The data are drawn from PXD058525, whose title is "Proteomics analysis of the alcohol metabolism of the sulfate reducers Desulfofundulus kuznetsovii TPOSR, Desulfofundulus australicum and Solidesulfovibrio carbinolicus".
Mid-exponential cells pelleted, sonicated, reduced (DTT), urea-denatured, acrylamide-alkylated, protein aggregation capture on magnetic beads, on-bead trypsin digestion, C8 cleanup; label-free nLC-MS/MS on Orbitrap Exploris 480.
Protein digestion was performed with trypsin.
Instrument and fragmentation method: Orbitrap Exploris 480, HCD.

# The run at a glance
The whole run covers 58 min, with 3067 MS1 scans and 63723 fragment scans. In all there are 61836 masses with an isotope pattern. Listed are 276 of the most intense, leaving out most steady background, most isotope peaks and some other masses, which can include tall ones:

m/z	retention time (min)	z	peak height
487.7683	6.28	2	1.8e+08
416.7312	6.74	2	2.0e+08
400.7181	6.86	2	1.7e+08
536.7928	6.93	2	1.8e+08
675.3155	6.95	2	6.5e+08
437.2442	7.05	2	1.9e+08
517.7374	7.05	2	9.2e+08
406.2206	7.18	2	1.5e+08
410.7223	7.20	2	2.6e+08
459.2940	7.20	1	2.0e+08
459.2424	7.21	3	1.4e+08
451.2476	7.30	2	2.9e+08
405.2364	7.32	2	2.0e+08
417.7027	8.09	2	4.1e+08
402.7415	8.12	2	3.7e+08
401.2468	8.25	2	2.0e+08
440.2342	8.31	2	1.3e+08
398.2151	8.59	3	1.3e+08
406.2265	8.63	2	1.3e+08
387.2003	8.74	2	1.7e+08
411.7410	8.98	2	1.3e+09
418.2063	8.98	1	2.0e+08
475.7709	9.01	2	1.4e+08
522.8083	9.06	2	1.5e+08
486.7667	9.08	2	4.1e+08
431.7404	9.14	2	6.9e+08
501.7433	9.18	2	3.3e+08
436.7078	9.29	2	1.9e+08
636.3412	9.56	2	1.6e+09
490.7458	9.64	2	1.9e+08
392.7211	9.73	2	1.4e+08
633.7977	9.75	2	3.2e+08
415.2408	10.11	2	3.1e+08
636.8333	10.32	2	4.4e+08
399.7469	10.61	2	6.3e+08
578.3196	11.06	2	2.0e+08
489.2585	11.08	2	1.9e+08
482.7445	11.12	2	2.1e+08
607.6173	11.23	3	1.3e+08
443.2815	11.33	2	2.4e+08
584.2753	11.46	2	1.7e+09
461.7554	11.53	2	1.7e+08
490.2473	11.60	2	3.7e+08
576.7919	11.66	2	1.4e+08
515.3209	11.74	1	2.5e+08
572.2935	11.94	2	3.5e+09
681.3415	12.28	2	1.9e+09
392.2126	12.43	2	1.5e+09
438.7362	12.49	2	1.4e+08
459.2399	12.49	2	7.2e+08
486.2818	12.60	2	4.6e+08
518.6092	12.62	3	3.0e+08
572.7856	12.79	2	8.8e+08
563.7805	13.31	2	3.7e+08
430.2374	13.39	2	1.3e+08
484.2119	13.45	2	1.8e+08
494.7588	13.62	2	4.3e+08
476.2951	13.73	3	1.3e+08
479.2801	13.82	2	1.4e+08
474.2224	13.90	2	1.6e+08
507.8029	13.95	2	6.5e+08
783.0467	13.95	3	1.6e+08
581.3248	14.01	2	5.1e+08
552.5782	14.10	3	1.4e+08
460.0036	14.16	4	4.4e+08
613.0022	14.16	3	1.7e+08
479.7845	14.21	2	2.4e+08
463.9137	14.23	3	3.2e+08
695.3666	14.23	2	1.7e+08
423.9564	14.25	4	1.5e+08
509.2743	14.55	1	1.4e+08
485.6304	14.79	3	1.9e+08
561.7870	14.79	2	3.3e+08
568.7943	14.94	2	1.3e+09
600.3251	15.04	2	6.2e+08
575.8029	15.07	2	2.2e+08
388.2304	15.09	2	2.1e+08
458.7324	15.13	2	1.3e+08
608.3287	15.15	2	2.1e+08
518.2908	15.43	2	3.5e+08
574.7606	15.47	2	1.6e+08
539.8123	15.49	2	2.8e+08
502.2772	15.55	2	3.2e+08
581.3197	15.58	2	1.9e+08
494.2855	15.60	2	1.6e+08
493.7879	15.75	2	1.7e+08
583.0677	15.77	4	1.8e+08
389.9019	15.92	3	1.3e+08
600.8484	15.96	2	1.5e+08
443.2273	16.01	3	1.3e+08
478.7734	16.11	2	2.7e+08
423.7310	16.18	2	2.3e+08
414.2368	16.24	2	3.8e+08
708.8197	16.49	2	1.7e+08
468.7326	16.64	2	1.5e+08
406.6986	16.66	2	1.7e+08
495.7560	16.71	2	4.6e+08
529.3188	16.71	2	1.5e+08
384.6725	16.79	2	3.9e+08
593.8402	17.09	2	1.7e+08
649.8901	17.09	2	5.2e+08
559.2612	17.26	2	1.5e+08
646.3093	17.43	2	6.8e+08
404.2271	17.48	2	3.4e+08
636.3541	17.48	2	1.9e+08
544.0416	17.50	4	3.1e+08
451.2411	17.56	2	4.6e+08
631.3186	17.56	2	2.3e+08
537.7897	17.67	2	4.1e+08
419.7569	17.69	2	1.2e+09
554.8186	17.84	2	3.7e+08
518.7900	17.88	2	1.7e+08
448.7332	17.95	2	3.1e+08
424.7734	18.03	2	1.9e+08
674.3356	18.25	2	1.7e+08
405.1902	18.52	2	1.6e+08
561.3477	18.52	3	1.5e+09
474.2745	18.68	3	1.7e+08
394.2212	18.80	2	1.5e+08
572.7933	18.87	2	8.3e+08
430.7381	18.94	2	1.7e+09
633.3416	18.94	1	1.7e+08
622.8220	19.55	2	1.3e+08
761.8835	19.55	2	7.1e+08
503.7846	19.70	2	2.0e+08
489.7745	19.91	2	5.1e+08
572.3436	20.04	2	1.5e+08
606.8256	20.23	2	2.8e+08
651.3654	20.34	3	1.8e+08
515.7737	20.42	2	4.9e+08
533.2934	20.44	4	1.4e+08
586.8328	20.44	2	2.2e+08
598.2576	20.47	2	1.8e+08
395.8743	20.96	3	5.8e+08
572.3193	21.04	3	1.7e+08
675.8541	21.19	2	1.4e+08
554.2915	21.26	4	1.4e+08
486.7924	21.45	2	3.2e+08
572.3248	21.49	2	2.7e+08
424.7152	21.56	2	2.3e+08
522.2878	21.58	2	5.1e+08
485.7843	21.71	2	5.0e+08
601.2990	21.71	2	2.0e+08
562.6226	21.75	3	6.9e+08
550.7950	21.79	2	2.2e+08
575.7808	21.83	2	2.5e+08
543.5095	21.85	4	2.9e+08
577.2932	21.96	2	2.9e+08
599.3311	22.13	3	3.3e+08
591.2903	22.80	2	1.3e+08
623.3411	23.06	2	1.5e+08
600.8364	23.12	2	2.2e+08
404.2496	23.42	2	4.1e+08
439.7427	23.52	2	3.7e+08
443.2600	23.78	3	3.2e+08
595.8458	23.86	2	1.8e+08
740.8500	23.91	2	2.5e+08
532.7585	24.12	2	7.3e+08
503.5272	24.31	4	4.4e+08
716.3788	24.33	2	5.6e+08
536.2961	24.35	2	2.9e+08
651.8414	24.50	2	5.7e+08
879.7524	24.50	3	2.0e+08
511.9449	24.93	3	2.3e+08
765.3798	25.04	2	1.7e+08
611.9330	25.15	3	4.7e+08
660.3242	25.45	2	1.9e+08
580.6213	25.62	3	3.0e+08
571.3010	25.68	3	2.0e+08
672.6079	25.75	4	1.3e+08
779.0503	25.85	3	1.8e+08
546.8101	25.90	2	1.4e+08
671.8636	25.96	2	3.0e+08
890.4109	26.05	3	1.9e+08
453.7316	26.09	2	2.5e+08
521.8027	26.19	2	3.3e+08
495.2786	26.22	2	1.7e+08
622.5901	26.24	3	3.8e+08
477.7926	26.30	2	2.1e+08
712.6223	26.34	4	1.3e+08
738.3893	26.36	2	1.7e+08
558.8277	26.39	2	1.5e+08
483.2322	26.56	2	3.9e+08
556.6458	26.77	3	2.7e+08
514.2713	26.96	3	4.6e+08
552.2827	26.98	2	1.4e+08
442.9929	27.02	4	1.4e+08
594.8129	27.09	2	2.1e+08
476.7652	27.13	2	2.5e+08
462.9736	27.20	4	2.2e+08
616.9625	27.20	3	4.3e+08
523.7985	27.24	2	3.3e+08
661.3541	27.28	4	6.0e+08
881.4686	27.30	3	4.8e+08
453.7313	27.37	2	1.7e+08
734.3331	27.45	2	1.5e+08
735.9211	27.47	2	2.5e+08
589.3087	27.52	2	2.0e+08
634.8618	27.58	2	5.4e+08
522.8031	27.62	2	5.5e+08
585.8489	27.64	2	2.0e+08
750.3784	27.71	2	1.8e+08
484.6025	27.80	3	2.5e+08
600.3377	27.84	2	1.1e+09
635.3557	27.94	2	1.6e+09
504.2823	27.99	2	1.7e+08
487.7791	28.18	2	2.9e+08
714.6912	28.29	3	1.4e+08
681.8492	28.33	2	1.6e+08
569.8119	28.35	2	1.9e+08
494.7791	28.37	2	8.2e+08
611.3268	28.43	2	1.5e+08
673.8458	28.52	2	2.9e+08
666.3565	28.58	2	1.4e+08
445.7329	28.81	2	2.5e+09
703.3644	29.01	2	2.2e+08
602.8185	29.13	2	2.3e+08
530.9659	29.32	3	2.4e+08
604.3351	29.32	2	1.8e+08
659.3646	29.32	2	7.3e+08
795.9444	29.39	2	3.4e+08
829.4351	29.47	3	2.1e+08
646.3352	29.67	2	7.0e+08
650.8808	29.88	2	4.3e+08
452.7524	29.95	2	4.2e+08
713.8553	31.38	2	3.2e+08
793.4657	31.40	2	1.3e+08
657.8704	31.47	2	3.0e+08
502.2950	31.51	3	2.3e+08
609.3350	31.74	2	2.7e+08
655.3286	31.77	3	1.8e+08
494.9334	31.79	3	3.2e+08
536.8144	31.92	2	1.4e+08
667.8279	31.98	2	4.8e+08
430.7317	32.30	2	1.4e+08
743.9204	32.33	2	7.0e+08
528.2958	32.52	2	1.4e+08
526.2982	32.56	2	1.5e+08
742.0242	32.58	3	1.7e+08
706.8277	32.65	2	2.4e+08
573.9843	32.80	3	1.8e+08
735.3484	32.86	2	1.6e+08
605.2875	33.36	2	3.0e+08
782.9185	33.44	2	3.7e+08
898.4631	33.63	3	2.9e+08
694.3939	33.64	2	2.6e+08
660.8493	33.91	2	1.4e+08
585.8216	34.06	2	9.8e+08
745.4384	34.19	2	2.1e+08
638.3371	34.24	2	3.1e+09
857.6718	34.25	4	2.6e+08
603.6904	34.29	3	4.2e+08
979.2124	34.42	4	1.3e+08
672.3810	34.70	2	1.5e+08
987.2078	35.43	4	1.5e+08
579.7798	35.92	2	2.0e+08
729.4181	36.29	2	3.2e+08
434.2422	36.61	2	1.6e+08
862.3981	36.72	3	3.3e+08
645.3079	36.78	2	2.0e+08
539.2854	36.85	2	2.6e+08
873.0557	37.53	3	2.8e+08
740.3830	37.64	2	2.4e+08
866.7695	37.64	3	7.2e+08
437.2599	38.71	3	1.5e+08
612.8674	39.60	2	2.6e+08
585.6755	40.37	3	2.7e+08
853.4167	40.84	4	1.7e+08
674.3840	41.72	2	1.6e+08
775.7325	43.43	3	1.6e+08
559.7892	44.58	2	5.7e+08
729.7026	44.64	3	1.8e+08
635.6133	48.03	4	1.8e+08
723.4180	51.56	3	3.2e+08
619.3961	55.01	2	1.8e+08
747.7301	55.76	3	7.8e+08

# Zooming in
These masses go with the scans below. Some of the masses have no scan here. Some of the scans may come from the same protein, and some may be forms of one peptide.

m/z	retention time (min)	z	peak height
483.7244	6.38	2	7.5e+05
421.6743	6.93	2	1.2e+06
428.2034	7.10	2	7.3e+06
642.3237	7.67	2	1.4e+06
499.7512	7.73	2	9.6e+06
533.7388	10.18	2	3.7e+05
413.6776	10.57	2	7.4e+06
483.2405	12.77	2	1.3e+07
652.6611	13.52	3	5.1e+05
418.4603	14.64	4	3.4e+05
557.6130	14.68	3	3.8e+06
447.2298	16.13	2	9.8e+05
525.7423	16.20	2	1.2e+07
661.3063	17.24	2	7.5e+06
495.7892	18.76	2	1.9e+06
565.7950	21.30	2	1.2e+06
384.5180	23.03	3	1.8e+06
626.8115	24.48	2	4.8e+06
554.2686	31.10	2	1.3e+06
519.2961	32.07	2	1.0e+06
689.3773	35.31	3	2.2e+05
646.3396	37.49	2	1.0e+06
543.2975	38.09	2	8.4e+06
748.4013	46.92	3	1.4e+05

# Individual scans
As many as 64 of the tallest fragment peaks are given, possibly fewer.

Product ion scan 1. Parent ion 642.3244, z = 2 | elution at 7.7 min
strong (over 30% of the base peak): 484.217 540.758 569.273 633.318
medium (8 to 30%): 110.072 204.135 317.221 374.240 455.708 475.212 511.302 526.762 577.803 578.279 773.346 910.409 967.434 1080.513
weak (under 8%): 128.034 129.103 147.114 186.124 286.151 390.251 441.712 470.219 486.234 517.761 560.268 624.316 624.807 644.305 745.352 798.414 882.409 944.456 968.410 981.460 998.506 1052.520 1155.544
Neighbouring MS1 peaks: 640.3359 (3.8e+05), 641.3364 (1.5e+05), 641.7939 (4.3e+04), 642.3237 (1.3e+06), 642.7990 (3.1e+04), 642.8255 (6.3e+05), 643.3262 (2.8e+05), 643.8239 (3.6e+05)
First choice: ERAESAEHGLGK
Match confidence: 99%
Protein: Type I-C CRISPR-associated protein Cas7/Csd2 (cas7c, A0A4P6HPD2, Solidesulfovibrio carbinolicus)
Peak annotations: 110.072 H immonium; 129.103 y1-H2O; 147.114 y1; 186.124 y2-H2O; 204.135 y2; 286.151 b2; 317.221 y3; 374.240 y4; 455.708 b8²⁺; 475.212 b9-H2O²⁺; 484.217 b9²⁺; 486.234 b4; 511.302 y5; 540.758 b10²⁺; 560.268 b11-H2O²⁺; 569.273 b11²⁺; 577.803 y11²⁺; 633.318 precursor-H2O²⁺; 644.305 b6; 745.352 a7; 773.346 b7; 798.414 y8; 882.409 a8; 910.409 b8; 967.434 b9; 981.460 y10-NH3; 998.506 y10; 1052.520 a10; 1080.513 b10

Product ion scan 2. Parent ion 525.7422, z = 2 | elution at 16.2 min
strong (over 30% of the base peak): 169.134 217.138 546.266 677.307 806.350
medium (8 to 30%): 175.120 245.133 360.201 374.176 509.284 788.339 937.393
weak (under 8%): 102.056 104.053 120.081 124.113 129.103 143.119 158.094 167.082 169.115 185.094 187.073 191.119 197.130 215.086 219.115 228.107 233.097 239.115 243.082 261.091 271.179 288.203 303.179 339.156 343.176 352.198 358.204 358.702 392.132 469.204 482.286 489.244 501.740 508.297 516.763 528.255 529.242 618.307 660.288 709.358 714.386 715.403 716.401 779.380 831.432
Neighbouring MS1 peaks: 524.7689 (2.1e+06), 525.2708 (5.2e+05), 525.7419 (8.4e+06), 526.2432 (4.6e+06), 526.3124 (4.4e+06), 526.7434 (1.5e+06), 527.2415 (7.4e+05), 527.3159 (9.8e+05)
First choice: LMEMGEGQR
Match confidence: 99%
Protein: Type I-C CRISPR-associated protein Cas7/Csd2 (cas7c, A0A4P6HPD2, Solidesulfovibrio carbinolicus)
Peak annotations: 102.056 E immonium; 104.053 M immonium; 158.094 y1-NH3; 175.120 y1; 187.073 internal GE; 217.138 a2; 233.097 internal ME-CO; 243.082 internal ME-H2O; 245.133 b2; 261.091 internal ME; 303.179 y2; 339.156 y6²⁺; 343.176 y3-NH3; 360.201 y3; 374.176 b3; 392.132 internal MEM; 469.204 y8²⁺; 489.244 y4; 528.255 y5-H2O; 529.242 y5-NH3; 546.266 y5; 677.307 y6; 788.339 y7-H2O; 806.350 y7; 937.393 y8

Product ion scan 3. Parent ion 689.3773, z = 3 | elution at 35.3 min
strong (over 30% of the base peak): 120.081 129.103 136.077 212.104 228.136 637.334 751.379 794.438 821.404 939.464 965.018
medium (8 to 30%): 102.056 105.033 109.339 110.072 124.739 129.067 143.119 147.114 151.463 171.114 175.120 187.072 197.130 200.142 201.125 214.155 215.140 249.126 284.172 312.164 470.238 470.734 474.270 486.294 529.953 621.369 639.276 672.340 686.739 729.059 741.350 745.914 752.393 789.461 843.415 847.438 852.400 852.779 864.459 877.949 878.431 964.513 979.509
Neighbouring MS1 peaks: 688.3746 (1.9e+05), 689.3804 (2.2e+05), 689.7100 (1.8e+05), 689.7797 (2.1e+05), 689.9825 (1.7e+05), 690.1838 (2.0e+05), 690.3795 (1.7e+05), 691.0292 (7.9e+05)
First choice: not identified

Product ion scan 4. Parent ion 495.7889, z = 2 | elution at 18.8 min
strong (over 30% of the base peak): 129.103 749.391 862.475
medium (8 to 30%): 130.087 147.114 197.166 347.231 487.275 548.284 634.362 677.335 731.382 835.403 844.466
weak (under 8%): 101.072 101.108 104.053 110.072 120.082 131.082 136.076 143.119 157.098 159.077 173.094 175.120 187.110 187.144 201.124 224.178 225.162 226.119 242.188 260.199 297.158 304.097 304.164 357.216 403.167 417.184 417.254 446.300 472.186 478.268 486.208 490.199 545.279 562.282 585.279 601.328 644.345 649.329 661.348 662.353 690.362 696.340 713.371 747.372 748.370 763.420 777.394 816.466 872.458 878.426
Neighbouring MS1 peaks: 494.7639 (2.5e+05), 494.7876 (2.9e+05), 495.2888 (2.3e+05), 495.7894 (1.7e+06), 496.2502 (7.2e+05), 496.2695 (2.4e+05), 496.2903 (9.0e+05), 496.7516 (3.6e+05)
First choice: KLDGMVSLK
Match confidence: 99%
Protein: Type I-C CRISPR-associated protein Cas7/Csd2 (cas7c, A0A4P6HPD2, Solidesulfovibrio carbinolicus)
Peak annotations: 101.108 a1; 104.053 M immonium; 129.103 y1-H2O; 130.087 y1-NH3; 147.114 y1; 187.110 internal VS; 201.124 internal SL; 224.178 b2-H2O; 225.162 b2-NH3; 242.188 b2; 260.199 y2; 304.097 internal DGM; 347.231 y3; 357.216 b3; 403.167 internal DGMV; 417.184 internal LDGM; 446.300 y4; 487.275 precursor-NH3²⁺; 545.279 b5; 634.362 y6; 644.345 b6; 713.371 b7-H2O; 731.382 b7; 749.391 y7; 816.466 a8; 844.466 b8; 862.475 y8

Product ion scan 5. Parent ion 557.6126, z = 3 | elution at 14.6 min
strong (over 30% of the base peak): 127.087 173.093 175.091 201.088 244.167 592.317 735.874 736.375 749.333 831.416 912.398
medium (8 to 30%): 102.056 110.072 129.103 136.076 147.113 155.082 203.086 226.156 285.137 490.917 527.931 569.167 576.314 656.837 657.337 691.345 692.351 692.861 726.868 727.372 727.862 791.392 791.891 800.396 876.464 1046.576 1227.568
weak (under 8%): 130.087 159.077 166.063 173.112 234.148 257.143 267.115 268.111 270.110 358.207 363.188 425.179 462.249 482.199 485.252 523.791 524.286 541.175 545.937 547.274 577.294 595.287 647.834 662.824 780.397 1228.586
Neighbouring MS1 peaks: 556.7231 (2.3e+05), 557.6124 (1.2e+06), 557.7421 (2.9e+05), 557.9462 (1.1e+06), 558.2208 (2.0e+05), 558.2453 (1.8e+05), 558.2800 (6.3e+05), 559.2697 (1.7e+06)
First choice: AESAEHGLGKDAFNPK
Match confidence: 99%
Protein: Type I-C CRISPR-associated protein Cas7/Csd2 (cas7c, A0A4P6HPD2, Solidesulfovibrio carbinolicus)
Peak annotations: 102.056 E immonium; 110.072 H immonium; 129.103 y1-H2O; 130.087 y1-NH3; 147.113 y1; 159.077 internal SA; 173.093 a2; 201.088 b2; 226.156 y2-H2O; 244.167 y2; 270.110 b3-H2O; 358.207 y3; 425.179 internal SAEH; 490.917 y14³⁺; 523.791 y10²⁺; 576.314 y5; 592.317 y11²⁺; 647.834 y12-H2O²⁺; 656.837 y12²⁺; 657.337 y12²⁺ iso1; 691.345 y6; 692.351 y13²⁺; 726.868 y14-H2O²⁺; 727.372 y14-H2O²⁺ iso1; 735.874 y14²⁺; 736.375 y14²⁺ iso1; 791.392 y15-H2O²⁺; 791.891 y15-NH3²⁺; 800.396 y15²⁺; 876.464 y8; 1046.576 y10

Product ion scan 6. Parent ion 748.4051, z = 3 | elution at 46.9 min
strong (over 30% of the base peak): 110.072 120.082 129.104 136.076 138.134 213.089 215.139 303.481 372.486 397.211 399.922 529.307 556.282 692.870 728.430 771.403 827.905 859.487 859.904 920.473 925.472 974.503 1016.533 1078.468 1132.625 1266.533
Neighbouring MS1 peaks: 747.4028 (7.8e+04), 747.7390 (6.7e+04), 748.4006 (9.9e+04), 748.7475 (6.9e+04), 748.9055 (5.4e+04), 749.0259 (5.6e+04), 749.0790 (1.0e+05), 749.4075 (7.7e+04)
First choice: RLNNFFAGLVHDMPELLTR
Match confidence: 90%
Protein: Phosphohydrolase (C3Y92_13850, A0A4P6HNB1, Solidesulfovibrio carbinolicus)
Peak annotations: 110.072 H immonium; 120.082 F immonium; 215.139 internal LT; 556.282 y9²⁺; 728.430 y6; 920.473 b8; 974.503 y8; 1016.533 b9-NH3; 1132.625 b10

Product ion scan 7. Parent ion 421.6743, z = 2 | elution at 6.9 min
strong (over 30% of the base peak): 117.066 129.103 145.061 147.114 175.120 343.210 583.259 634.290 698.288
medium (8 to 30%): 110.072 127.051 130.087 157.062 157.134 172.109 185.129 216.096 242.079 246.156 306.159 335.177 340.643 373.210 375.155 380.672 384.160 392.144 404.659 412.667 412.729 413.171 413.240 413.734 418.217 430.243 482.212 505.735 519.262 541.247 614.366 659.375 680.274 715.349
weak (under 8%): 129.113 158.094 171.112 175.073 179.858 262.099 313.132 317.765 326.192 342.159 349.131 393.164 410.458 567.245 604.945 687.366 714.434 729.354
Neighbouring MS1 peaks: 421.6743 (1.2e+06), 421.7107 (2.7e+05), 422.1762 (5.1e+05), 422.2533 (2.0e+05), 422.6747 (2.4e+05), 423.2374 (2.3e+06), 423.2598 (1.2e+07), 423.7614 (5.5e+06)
First choice: GSDTM[Oxidation]GMK
Match confidence: 95%
Protein: Type I-C CRISPR-associated protein Cas7/Csd2 (cas7c, A0A4P6HPD2, Solidesulfovibrio carbinolicus)
Peak annotations: 117.066 a2; 127.051 b2-H2O; 129.103 y1-H2O; 130.087 y1-NH3; 145.061 b2; 147.114 y1; 242.079 b3-H2O; 335.177 y3; 340.643 y6-H2O²⁺; 384.160 y7-H2O²⁺; 393.164 y7²⁺; 412.667 precursor-H2O²⁺; 418.217 y4-CH4SO; 482.212 y4; 519.262 y5-CH4SO; 583.259 y5; 634.290 y6-CH4SO; 680.274 y6-H2O; 698.288 y6

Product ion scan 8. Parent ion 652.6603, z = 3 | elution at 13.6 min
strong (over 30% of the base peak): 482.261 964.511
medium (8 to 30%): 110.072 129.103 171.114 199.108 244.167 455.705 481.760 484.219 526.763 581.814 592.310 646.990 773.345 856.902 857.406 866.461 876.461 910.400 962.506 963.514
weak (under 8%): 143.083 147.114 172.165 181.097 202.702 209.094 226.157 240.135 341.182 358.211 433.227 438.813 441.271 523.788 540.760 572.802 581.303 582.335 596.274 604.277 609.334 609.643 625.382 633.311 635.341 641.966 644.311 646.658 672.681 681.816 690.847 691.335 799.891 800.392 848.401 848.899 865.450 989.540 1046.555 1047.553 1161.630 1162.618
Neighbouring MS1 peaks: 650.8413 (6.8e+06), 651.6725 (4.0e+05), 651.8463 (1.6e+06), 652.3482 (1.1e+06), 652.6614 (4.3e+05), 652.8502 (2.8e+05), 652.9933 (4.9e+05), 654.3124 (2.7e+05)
Relative to scan 5, this peptide measures about 285.14 Da heavier. The peaks in common include that scan's y2, y3, y6, y8, y10, y10²⁺, y11²⁺ and y15²⁺.
First choice: ERAESAEHGLGKDAFNPK
Match confidence: 99%
Protein: Type I-C CRISPR-associated protein Cas7/Csd2 (cas7c, A0A4P6HPD2, Solidesulfovibrio carbinolicus)
Peak annotations: 110.072 H immonium; 129.103 y1-H2O; 147.114 y1; 226.157 y2-H2O; 244.167 y2; 341.182 y3-NH3; 358.211 y3; 455.705 b8²⁺; 484.219 b9²⁺; 523.788 y10²⁺; 540.760 b10²⁺; 592.310 y11²⁺; 609.643 y17³⁺; 633.311 b12²⁺; 644.311 b6; 646.658 precursor-H2O³⁺; 646.990 precursor-NH3³⁺; 681.816 b13-H2O²⁺; 691.335 y6; 773.345 b7; 799.891 b15²⁺; 800.392 y15²⁺; 848.401 b16-NH3²⁺; 848.899 b16-NH3²⁺ iso1; 856.902 b16²⁺; 857.406 b16²⁺ iso1; 876.461 y8; 910.400 b8; 989.540 y9; 1046.555 y10
Probably co-isolated: AAPTPPADAAPAPR, 2+, precursor 651.85. Ions: 143.083 b2; 240.135 b3; 582.335 y6; 865.450 y9; 962.506 y10

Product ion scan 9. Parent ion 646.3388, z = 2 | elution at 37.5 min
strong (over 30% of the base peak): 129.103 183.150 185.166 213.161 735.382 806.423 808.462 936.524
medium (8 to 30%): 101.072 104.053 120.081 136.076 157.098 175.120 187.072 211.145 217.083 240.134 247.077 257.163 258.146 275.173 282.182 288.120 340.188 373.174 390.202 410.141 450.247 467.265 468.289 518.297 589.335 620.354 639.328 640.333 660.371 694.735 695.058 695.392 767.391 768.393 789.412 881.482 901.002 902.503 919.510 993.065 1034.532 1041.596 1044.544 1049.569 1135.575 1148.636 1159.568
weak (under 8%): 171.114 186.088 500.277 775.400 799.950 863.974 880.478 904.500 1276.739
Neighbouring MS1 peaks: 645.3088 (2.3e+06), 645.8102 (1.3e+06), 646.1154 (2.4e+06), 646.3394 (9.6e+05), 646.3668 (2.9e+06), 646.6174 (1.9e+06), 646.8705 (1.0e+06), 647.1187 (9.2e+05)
First choice: GVTDLADGLFAGR
Match confidence: 99%
Protein: Phosphohydrolase (C3Y92_13850, A0A4P6HNB1, Solidesulfovibrio carbinolicus)
Peak annotations: 120.081 F immonium; 129.103 a2; 157.098 b2; 175.120 y1; 240.134 b3-H2O; 258.146 b3; 373.174 b4; 450.247 y4; 620.354 y6; 735.382 y7; 806.423 y8; 919.510 y9; 1034.532 y10; 1135.575 y11
Probably co-isolated: MDYLQFSVMR, 2+, precursor 645.31. Ions: 247.077 b2; 410.141 b3; 639.328 y5; 767.391 y6; 880.478 y7

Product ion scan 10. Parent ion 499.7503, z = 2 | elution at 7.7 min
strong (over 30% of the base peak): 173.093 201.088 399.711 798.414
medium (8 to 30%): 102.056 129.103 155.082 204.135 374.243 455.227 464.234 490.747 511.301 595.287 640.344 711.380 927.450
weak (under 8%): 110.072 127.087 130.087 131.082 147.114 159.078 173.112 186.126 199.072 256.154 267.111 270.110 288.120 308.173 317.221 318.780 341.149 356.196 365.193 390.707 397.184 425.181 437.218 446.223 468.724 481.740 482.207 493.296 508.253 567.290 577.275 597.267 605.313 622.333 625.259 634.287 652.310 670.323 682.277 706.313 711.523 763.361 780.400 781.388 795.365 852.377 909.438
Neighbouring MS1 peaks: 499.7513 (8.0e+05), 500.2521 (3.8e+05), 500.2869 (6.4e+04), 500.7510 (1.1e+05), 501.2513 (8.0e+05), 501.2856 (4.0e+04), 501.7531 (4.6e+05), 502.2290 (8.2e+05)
Compared with scan 1, the neutral mass is about 285.15 Da lighter. Recurring here: scan 1's y1, y2, y3, y4, y5 and y8. Shifted by that mass: that scan's b4 to 201.088 (b2 here), b8 to 625.259 (b6 here), b9 to 682.277 (b7 here), b10 to 795.365 (b8 here).
First choice: AESAEHGLGK
Match confidence: 99%
Protein: Type I-C CRISPR-associated protein Cas7/Csd2 (cas7c, A0A4P6HPD2, Solidesulfovibrio carbinolicus)
Peak annotations: 102.056 E immonium; 110.072 H immonium; 129.103 y1-H2O; 130.087 y1-NH3; 131.082 internal SA-CO; 147.114 y1; 159.078 internal SA; 173.093 a2; 186.126 y2-H2O; 201.088 b2; 204.135 y2; 256.154 y5²⁺; 267.111 internal EH; 270.110 b3-H2O; 288.120 b3; 308.173 internal HGL; 317.221 y3; 341.149 b4-H2O; 356.196 y7²⁺; 365.193 internal HGLG; 374.243 y4; 390.707 y8-H2O²⁺; 399.711 y8²⁺; 425.181 internal SAEH; 437.218 internal EHGL; 455.227 y9-H2O²⁺; 464.234 y9²⁺; 490.747 precursor-H2O²⁺; 511.301 y5; 597.267 a6; 622.333 y6-H2O; 625.259 b6; 640.344 y6; 682.277 b7; 711.380 y7; 780.400 y8-H2O; 781.388 y8-NH3; 795.365 b8; 798.414 y8; 909.438 y9-H2O; 927.450 y9

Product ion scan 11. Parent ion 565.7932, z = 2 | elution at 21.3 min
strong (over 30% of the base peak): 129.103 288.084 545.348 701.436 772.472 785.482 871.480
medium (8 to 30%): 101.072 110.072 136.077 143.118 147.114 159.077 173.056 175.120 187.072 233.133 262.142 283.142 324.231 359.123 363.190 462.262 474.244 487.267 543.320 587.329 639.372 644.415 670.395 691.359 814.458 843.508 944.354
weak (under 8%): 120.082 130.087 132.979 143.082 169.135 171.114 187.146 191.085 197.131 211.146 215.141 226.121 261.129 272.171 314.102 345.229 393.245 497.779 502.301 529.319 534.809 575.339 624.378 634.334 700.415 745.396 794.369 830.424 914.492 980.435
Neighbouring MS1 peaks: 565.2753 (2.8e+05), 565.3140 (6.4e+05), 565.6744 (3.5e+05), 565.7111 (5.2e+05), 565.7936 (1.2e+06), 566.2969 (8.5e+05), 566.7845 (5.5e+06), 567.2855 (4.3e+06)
First choice: DGDAAGVSIAVR
Match confidence: 90%
Protein: Type I-C CRISPR-associated protein Cas7/Csd2 (cas7c, A0A4P6HPD2, Solidesulfovibrio carbinolicus)
Peak annotations: 173.056 b2; 175.120 y1; 288.084 b3; 345.229 y3; 359.123 b4; 545.348 y5; 644.415 y6; 701.436 y7; 772.472 y8; 843.508 y9
Probably co-isolated: M[Oxidation]LGNLINQGR, 2+, precursor 566.30. Ions: 261.129 b2; 474.244 y4; 587.329 y5; 700.415 y6; 814.458 y7; 871.480 y8

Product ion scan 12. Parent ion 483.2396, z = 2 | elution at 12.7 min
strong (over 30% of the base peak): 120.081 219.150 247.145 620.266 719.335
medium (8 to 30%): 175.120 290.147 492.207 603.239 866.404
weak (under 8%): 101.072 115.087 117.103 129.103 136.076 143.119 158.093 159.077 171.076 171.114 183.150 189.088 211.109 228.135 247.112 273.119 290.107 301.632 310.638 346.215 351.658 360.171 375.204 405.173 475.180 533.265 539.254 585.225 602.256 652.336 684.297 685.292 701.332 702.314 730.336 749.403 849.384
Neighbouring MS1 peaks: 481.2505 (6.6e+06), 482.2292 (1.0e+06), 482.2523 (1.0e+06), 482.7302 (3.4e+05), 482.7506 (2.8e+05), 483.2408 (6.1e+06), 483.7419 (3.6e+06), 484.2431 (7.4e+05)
First choice: VFVQSDDR
Match confidence: 99%
Protein: Type I-C CRISPR-associated protein Cas7/Csd2 (cas7c, A0A4P6HPD2, Solidesulfovibrio carbinolicus)
Peak annotations: 101.072 Q immonium; 120.081 F immonium; 158.093 y1-NH3; 175.120 y1; 219.150 a2; 228.135 internal VQ; 247.145 b2; 273.119 y2-NH3; 290.147 y2; 301.632 y5-H2O²⁺; 310.638 y5²⁺; 346.215 b3; 351.658 y6-NH3²⁺; 360.171 y6²⁺; 375.204 internal FVQ; 405.173 y3; 475.180 y4-NH3; 492.207 y4; 602.256 y5-H2O; 603.239 y5-NH3; 620.266 y5; 702.314 y6-NH3; 719.335 y6; 849.384 y7-NH3; 866.404 y7

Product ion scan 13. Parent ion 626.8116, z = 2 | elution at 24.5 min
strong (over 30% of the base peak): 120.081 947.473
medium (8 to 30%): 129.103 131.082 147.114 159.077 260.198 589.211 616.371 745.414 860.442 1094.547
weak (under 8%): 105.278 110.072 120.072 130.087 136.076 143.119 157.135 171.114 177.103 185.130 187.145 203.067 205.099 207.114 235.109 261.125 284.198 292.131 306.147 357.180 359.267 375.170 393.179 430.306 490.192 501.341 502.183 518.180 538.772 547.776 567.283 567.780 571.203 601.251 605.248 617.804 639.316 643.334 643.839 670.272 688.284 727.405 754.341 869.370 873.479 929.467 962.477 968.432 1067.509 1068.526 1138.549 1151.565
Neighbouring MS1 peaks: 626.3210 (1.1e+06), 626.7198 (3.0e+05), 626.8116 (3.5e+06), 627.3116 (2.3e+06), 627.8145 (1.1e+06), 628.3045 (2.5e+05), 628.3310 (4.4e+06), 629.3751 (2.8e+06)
First choice: TGFSDEDAAVLK
Match confidence: 99%
Protein: Type I-C CRISPR-associated protein Cas7/Csd2 (cas7c, A0A4P6HPD2, Solidesulfovibrio carbinolicus)
Peak annotations: 120.081 F immonium; 129.103 y1-H2O; 130.087 y1-NH3; 131.082 a2; 143.119 internal AV-CO; 147.114 y1; 159.077 b2; 171.114 internal AV; 177.103 internal GF-CO; 203.067 internal SD; 205.099 internal GF; 207.114 internal FS-CO; 235.109 internal FS; 260.198 y2; 292.131 internal GFS; 306.147 b3; 357.180 internal DAAV; 359.267 y3; 375.170 b4-H2O; 393.179 b4; 430.306 y4; 490.192 b5-H2O; 501.341 y5; 538.772 y10-H2O²⁺; 547.776 y10²⁺; 567.283 y11-H2O²⁺; 567.780 y11-H2O²⁺ iso1; 616.371 y6; 617.804 precursor-H2O²⁺; 727.405 y7-H2O; 745.414 y7; 860.442 y8; 929.467 y9-H2O; 947.473 y9; 1094.547 y10; 1151.565 y11
Probably co-isolated: IAVVDDSETFR, 2+, precursor 626.32. Ions: 185.130 b2; 284.198 b3; 639.316 y5; 754.341 y6; 869.370 y7; 968.432 y8; 1067.509 y9; 1138.549 y10

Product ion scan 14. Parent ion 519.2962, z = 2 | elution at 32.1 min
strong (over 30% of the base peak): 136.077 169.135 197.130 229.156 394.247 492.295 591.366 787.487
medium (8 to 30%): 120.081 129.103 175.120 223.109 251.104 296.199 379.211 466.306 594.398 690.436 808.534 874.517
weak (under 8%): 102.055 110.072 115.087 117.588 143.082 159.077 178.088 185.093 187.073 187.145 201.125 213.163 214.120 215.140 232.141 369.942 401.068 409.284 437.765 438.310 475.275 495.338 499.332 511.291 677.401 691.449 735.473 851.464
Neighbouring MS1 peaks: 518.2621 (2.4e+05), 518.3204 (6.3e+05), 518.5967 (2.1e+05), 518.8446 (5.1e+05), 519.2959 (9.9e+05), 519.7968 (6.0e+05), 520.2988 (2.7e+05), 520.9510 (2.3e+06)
First choice: YSPVVLFGR
Match confidence: 99%
Protein: Phosphohydrolase (C3Y92_13850, A0A4P6HNB1, Solidesulfovibrio carbinolicus)
Peak annotations: 120.081 F immonium; 136.077 Y immonium; 169.135 internal PV-CO; 175.120 y1; 185.093 internal SP; 197.130 internal PV; 213.163 internal VL; 223.109 a2; 232.141 y2; 251.104 b2; 296.199 internal PVV; 379.211 y3; 394.247 y7²⁺; 409.284 internal PVVL; 437.765 y8²⁺; 475.275 y4-NH3; 492.295 y4; 591.366 y5; 690.436 y6; 787.487 y7; 874.517 y8

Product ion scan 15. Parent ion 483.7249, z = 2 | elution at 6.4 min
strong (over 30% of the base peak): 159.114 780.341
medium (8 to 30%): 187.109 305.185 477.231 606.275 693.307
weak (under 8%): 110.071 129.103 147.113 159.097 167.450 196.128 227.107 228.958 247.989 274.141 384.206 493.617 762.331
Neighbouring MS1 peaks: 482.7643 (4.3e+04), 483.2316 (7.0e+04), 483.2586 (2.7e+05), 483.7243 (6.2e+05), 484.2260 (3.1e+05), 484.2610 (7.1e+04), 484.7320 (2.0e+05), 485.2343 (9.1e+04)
First choice: SVSSEGDGTK
Match confidence: 99%
Protein: Type I-C CRISPR-associated protein Cas7/Csd2 (cas7c, A0A4P6HPD2, Solidesulfovibrio carbinolicus)
Peak annotations: 129.103 y1-H2O; 147.113 y1; 159.114 a2; 187.109 b2; 274.141 b3; 305.185 y3; 477.231 y5; 606.275 y6; 693.307 y7; 762.331 y8-H2O; 780.341 y8

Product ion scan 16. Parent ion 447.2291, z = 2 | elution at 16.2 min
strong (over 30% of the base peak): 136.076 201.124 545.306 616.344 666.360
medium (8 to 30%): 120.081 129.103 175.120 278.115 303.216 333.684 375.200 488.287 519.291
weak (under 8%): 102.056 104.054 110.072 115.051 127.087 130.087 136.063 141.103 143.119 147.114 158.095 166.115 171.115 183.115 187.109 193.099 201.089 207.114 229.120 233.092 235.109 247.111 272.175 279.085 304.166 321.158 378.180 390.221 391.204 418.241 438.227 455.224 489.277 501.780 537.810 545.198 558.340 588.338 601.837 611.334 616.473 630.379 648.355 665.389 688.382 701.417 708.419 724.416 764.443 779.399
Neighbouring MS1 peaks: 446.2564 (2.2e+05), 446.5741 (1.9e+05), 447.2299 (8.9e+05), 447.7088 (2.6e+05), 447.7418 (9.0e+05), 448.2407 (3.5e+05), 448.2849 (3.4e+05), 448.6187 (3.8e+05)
First choice: GGYAGLAER
Match confidence: 99%
Protein: Phosphohydrolase (C3Y92_13850, A0A4P6HNB1, Solidesulfovibrio carbinolicus)
Peak annotations: 102.056 E immonium; 115.051 b2; 136.076 Y immonium; 143.119 internal GL-CO; 158.095 y1-NH3; 171.115 internal GL; 175.120 y1; 201.089 internal AE; 207.114 internal YA-CO; 235.109 internal YA; 278.115 b3; 304.166 y2; 375.200 y3; 438.227 precursor-H2O²⁺; 488.287 y4; 545.306 y5; 616.344 y6

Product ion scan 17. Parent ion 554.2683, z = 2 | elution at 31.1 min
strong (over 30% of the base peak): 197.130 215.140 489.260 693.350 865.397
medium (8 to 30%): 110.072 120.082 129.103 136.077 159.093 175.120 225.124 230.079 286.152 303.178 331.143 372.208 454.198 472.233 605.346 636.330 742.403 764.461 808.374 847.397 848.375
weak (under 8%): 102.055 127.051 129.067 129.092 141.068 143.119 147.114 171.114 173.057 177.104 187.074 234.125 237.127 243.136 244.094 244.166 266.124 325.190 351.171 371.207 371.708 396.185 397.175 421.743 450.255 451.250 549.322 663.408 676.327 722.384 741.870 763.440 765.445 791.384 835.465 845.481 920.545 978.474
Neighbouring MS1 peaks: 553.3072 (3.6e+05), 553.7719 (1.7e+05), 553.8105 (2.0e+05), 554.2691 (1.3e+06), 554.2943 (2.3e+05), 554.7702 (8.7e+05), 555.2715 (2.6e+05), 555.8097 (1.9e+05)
First choice: ELGDGFWQR
Match confidence: 99%
Protein: Phosphohydrolase (C3Y92_13850, A0A4P6HNB1, Solidesulfovibrio carbinolicus)
Peak annotations: 102.055 a1; 120.082 F immonium; 143.119 internal LG-CO; 159.093 W immonium; 171.114 internal LG; 173.057 internal GD; 175.120 y1; 215.140 a2; 225.124 b2-H2O; 230.079 internal GDG; 243.136 b2; 286.152 y2-NH3; 303.178 y2; 396.185 y6-NH3²⁺; 397.175 b4-H2O; 454.198 b5-H2O; 472.233 y3-NH3; 489.260 y3; 636.330 y4; 676.327 y5-NH3; 693.350 y5; 808.374 y6; 847.397 y7-H2O; 848.375 y7-NH3; 865.397 y7; 978.474 y8

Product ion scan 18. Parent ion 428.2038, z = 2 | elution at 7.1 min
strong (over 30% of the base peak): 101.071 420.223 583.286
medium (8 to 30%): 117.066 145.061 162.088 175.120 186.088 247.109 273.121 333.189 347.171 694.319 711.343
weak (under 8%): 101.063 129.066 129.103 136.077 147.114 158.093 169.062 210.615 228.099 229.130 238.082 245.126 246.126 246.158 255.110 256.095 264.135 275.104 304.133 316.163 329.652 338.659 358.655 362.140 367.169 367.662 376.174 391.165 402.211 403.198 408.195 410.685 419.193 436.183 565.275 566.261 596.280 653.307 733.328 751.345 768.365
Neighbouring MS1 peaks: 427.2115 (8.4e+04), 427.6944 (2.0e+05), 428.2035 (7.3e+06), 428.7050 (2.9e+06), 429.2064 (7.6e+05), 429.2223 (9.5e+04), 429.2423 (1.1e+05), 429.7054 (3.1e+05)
First choice: SGQYSSAR
Match confidence: 99%
Protein: Type I-C CRISPR-associated protein Cas7/Csd2 (cas7c, A0A4P6HPD2, Solidesulfovibrio carbinolicus)
Peak annotations: 101.071 Q immonium; 117.066 a2; 136.077 Y immonium; 145.061 b2; 158.093 y1-NH3; 175.120 y1; 186.088 internal GQ; 210.615 y4²⁺; 229.130 y2-NH3; 245.126 a3; 246.158 y2; 255.110 b3-H2O; 256.095 b3-NH3; 273.121 b3; 316.163 y3-NH3; 333.189 y3; 347.171 y6-H2O²⁺; 376.174 y7-NH3²⁺; 402.211 y4-H2O; 403.198 y4-NH3; 420.223 y4; 436.183 b4; 565.275 y5-H2O; 566.261 y5-NH3; 583.286 y5; 694.319 y6-NH3; 711.343 y6; 751.345 y7-NH3; 768.365 y7

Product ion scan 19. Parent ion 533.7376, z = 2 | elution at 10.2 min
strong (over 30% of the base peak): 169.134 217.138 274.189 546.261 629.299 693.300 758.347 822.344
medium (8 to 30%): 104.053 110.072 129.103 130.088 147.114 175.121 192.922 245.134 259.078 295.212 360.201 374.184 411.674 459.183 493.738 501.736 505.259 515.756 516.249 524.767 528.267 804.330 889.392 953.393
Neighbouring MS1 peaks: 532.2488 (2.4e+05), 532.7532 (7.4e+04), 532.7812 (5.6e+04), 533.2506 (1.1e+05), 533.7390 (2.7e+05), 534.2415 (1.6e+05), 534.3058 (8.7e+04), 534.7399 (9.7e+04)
Relative to scan 2, the neutral mass is about 15.99 Da heavier. The peaks in common include scan 2's b2, b3, y1, y3 and y5. Moved by the same mass: that scan's y6 to 693.300, y7 to 822.344, y8 to 953.393.
First choice: LMEM[Oxidation]GEGQR
Match confidence: 99%
Protein: Type I-C CRISPR-associated protein Cas7/Csd2 (cas7c, A0A4P6HPD2, Solidesulfovibrio carbinolicus)
Peak annotations: 104.053 M immonium; 175.121 y1; 217.138 a2; 245.134 b2; 360.201 y3; 374.184 b3; 411.674 y7²⁺; 501.736 precursor-CH4SO²⁺; 546.261 y5; 629.299 y6-CH4SO; 693.300 y6; 758.347 y7-CH4SO; 804.330 y7-H2O; 822.344 y7; 889.392 y8-CH4SO; 953.393 y8

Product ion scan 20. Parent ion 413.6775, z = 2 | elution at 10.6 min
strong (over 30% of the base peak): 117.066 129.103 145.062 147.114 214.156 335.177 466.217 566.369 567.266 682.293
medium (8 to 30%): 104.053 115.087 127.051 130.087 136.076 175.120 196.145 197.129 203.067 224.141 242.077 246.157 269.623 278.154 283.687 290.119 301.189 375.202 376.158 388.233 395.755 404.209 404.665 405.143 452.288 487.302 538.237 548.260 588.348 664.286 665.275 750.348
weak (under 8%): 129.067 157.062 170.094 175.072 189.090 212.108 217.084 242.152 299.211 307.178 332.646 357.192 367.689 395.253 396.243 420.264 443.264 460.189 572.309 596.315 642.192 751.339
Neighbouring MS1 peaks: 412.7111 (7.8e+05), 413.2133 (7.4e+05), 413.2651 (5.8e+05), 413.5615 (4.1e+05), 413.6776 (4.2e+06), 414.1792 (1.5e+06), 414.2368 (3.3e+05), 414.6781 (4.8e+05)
Against scan 7, this peptide measures about 15.99 Da lighter. Recurring here: that scan's b2, y1 and y3. Shifted by that mass: scan 7's y4 to 466.217, y5 to 567.266, y6 to 682.293.
First choice: GSDTMGMK
Match confidence: 99%
Protein: Type I-C CRISPR-associated protein Cas7/Csd2 (cas7c, A0A4P6HPD2, Solidesulfovibrio carbinolicus)
Peak annotations: 104.053 M immonium; 117.066 a2; 127.051 b2-H2O; 129.103 y1-H2O; 130.087 y1-NH3; 145.062 b2; 147.114 y1; 175.072 internal SD-CO; 189.090 internal DT-CO; 203.067 internal SD; 217.084 internal DT; 242.077 b3-H2O; 278.154 y2; 290.119 internal TMG; 332.646 y6-H2O²⁺; 335.177 y3; 376.158 y7-H2O²⁺; 405.143 internal DTMG; 466.217 y4; 567.266 y5; 664.286 y6-H2O; 682.293 y6

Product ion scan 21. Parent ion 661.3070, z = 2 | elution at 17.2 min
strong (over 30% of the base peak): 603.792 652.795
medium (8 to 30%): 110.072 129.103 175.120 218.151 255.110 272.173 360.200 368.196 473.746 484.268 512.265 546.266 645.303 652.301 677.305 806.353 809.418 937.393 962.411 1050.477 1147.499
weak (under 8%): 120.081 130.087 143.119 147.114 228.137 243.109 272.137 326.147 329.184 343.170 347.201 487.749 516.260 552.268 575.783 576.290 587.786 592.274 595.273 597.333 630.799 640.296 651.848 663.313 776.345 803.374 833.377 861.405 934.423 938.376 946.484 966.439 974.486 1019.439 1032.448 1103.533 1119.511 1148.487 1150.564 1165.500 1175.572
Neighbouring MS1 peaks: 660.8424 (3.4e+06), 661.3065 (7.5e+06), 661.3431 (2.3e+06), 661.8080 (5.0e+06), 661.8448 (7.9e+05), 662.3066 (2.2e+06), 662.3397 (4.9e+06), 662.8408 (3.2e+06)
Relative to scan 2, the neutral mass is about 271.13 Da heavier. The peaks in common include scan 2's y1, y3, y5, y6, y7 and y8. Moved by the same mass: scan 2's b2 to 516.260 (b4 here), b3 to 645.303 (b5 here).
First choice: DRLMEMGEGQR
Match confidence: 99%
Protein: Type I-C CRISPR-associated protein Cas7/Csd2 (cas7c, A0A4P6HPD2, Solidesulfovibrio carbinolicus)
Peak annotations: 175.120 y1; 255.110 b2-NH3; 272.137 b2; 343.170 y3-NH3; 360.200 y3; 368.196 b3-NH3; 516.260 b4; 546.266 y5; 595.273 y10-NH3²⁺; 603.792 y10²⁺; 645.303 b5; 652.301 precursor-H2O²⁺; 652.795 precursor-NH3²⁺; 677.305 y6; 776.345 b6; 806.353 y7; 833.377 b7; 937.393 y8; 962.411 b8; 1019.439 b9; 1050.477 y9; 1147.499 b10
Probably co-isolated: GIGFHPDHLEAK, 2+, precursor 660.84. Ions: 147.114 y1; 218.151 y2; 228.137 b3; 512.265 b5; 809.418 y7; 861.405 b8; 946.484 y8; 974.486 b9; 1103.533 b10; 1150.564 y10

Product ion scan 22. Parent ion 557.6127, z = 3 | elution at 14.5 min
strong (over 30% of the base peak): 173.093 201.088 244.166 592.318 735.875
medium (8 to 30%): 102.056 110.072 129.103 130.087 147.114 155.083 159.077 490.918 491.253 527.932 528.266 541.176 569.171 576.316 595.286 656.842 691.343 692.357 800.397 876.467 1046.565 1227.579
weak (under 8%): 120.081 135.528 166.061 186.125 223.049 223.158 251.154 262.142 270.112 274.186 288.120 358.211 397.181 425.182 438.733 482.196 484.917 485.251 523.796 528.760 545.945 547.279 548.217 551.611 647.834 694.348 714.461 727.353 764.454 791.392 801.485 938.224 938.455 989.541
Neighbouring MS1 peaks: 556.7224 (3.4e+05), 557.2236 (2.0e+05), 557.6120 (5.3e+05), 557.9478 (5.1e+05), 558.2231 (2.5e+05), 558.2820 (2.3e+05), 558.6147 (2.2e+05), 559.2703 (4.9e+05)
The same precursor as scan 5 and at about the same time. Shared peaks include that scan's y8, y10, y11²⁺, y12²⁺, y13²⁺, y14²⁺, y14³⁺ and y15²⁺.
First choice: AESAEHGLGKDAFNPK
Match confidence: 99%
Protein: Type I-C CRISPR-associated protein Cas7/Csd2 (cas7c, A0A4P6HPD2, Solidesulfovibrio carbinolicus)
Peak annotations: 102.056 E immonium; 110.072 H immonium; 120.081 F immonium; 129.103 y1-H2O; 130.087 y1-NH3; 147.114 y1; 159.077 internal SA; 173.093 a2; 186.125 internal GK; 201.088 b2; 244.166 y2; 270.112 b3-H2O; 288.120 b3; 358.211 y3; 425.182 internal SAEH; 438.733 y8²⁺; 490.918 y14³⁺; 491.253 y14³⁺ iso1; 551.611 precursor-H2O³⁺; 576.316 y5; 592.318 y11²⁺; 647.834 y12-H2O²⁺; 656.842 y12²⁺; 691.343 y6; 692.357 y13²⁺; 727.353 y14-NH3²⁺; 735.875 y14²⁺; 791.392 y15-H2O²⁺; 800.397 y15²⁺; 876.467 y8; 989.541 y9; 1046.565 y10

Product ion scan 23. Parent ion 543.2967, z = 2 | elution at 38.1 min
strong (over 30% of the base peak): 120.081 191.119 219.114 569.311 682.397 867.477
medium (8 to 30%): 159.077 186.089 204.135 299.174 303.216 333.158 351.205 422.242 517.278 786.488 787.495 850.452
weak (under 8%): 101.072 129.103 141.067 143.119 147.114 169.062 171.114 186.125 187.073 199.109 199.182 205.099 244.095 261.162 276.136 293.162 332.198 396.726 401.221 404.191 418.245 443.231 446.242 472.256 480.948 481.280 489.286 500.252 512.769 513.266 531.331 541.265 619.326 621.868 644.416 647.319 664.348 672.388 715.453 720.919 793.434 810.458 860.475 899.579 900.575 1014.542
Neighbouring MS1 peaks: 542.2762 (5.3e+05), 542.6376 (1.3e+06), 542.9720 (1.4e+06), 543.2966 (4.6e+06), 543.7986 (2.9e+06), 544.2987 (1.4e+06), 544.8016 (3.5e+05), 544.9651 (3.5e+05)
First choice: AFGQLFAFGK
Match confidence: 99%
Protein: Type I-C CRISPR-associated protein Cas7/Csd2 (cas7c, A0A4P6HPD2, Solidesulfovibrio carbinolicus)
Peak annotations: 101.072 Q immonium; 120.081 F immonium; 129.103 y1-H2O; 147.114 y1; 186.089 internal GQ; 186.125 y2-H2O; 191.119 a2; 204.135 y2; 205.099 internal FG; 219.114 b2; 261.162 internal LF; 276.136 b3; 299.174 internal GQL; 332.198 internal LFA; 333.158 internal FGQ; 351.205 y3; 404.191 b4; 422.242 y4; 446.242 internal FGQL; 489.286 a5; 500.252 b5-NH3; 517.278 b5; 569.311 y5; 647.319 b6-NH3; 664.348 b6; 682.397 y6; 793.434 y7-NH3; 810.458 y7; 850.452 y8-NH3; 867.477 y8; 1014.542 y9
Probably co-isolated: DAPTVNELAALIDKR, 3+, precursor 542.64. Ions: 187.073 b2; 303.216 y2; 418.245 y3; 531.331 y4; 644.416 y5; 715.453 y6; 786.488 y7; 899.579 y8

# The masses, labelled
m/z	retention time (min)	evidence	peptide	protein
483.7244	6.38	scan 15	SVSSEGDGTK	cas7c
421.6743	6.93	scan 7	GSDTM[Oxidation]GMK	cas7c
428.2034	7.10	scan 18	SGQYSSAR	cas7c
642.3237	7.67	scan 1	ERAESAEHGLGK	cas7c
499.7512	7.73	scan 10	AESAEHGLGK	cas7c
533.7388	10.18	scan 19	LMEM[Oxidation]GEGQR	cas7c
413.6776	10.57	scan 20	GSDTMGMK	cas7c
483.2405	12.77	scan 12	VFVQSDDR	cas7c
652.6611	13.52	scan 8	ERAESAEHGLGKDAFNPK	cas7c
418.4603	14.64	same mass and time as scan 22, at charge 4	AESAEHGLGKDAFNPK	cas7c
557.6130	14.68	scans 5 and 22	AESAEHGLGKDAFNPK	cas7c
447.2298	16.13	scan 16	GGYAGLAER	Phosphohydrolase (A0A4P6HNB1)
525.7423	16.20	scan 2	LMEMGEGQR	cas7c
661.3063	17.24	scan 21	DRLMEMGEGQR	cas7c
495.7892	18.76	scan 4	KLDGMVSLK	cas7c
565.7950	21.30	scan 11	DGDAAGVSIAVR	cas7c
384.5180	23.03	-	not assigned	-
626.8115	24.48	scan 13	TGFSDEDAAVLK	cas7c
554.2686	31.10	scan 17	ELGDGFWQR	Phosphohydrolase (A0A4P6HNB1)
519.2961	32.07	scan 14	YSPVVLFGR	Phosphohydrolase (A0A4P6HNB1)
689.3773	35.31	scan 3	not assigned	-
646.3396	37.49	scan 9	GVTDLADGLFAGR	Phosphohydrolase (A0A4P6HNB1)
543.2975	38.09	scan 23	AFGQLFAFGK	cas7c
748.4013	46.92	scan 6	RLNNFFAGLVHDMPELLTR	Phosphohydrolase (A0A4P6HNB1)

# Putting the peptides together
- Scans 1, 2, 4, 5, 7, 8, 10, 11, 12, 13, 15, 18, 19, 20, 21, 22 and 23: 14 peptides of Type I-C CRISPR-associated protein Cas7/Csd2 (cas7c, A0A4P6HPD2, Solidesulfovibrio carbinolicus). These scans cover residues 51-96, 116-137, 161-170, 172-179, 201-212 and 246-253 of its 284 residues.
- Scans 6, 9, 14, 16 and 17: 5 peptides of Phosphohydrolase (C3Y92_13850, A0A4P6HNB1, Solidesulfovibrio carbinolicus). These scans cover residues 115-123, 185-197, 253-271, 307-315 and 400-408 of its 419 residues.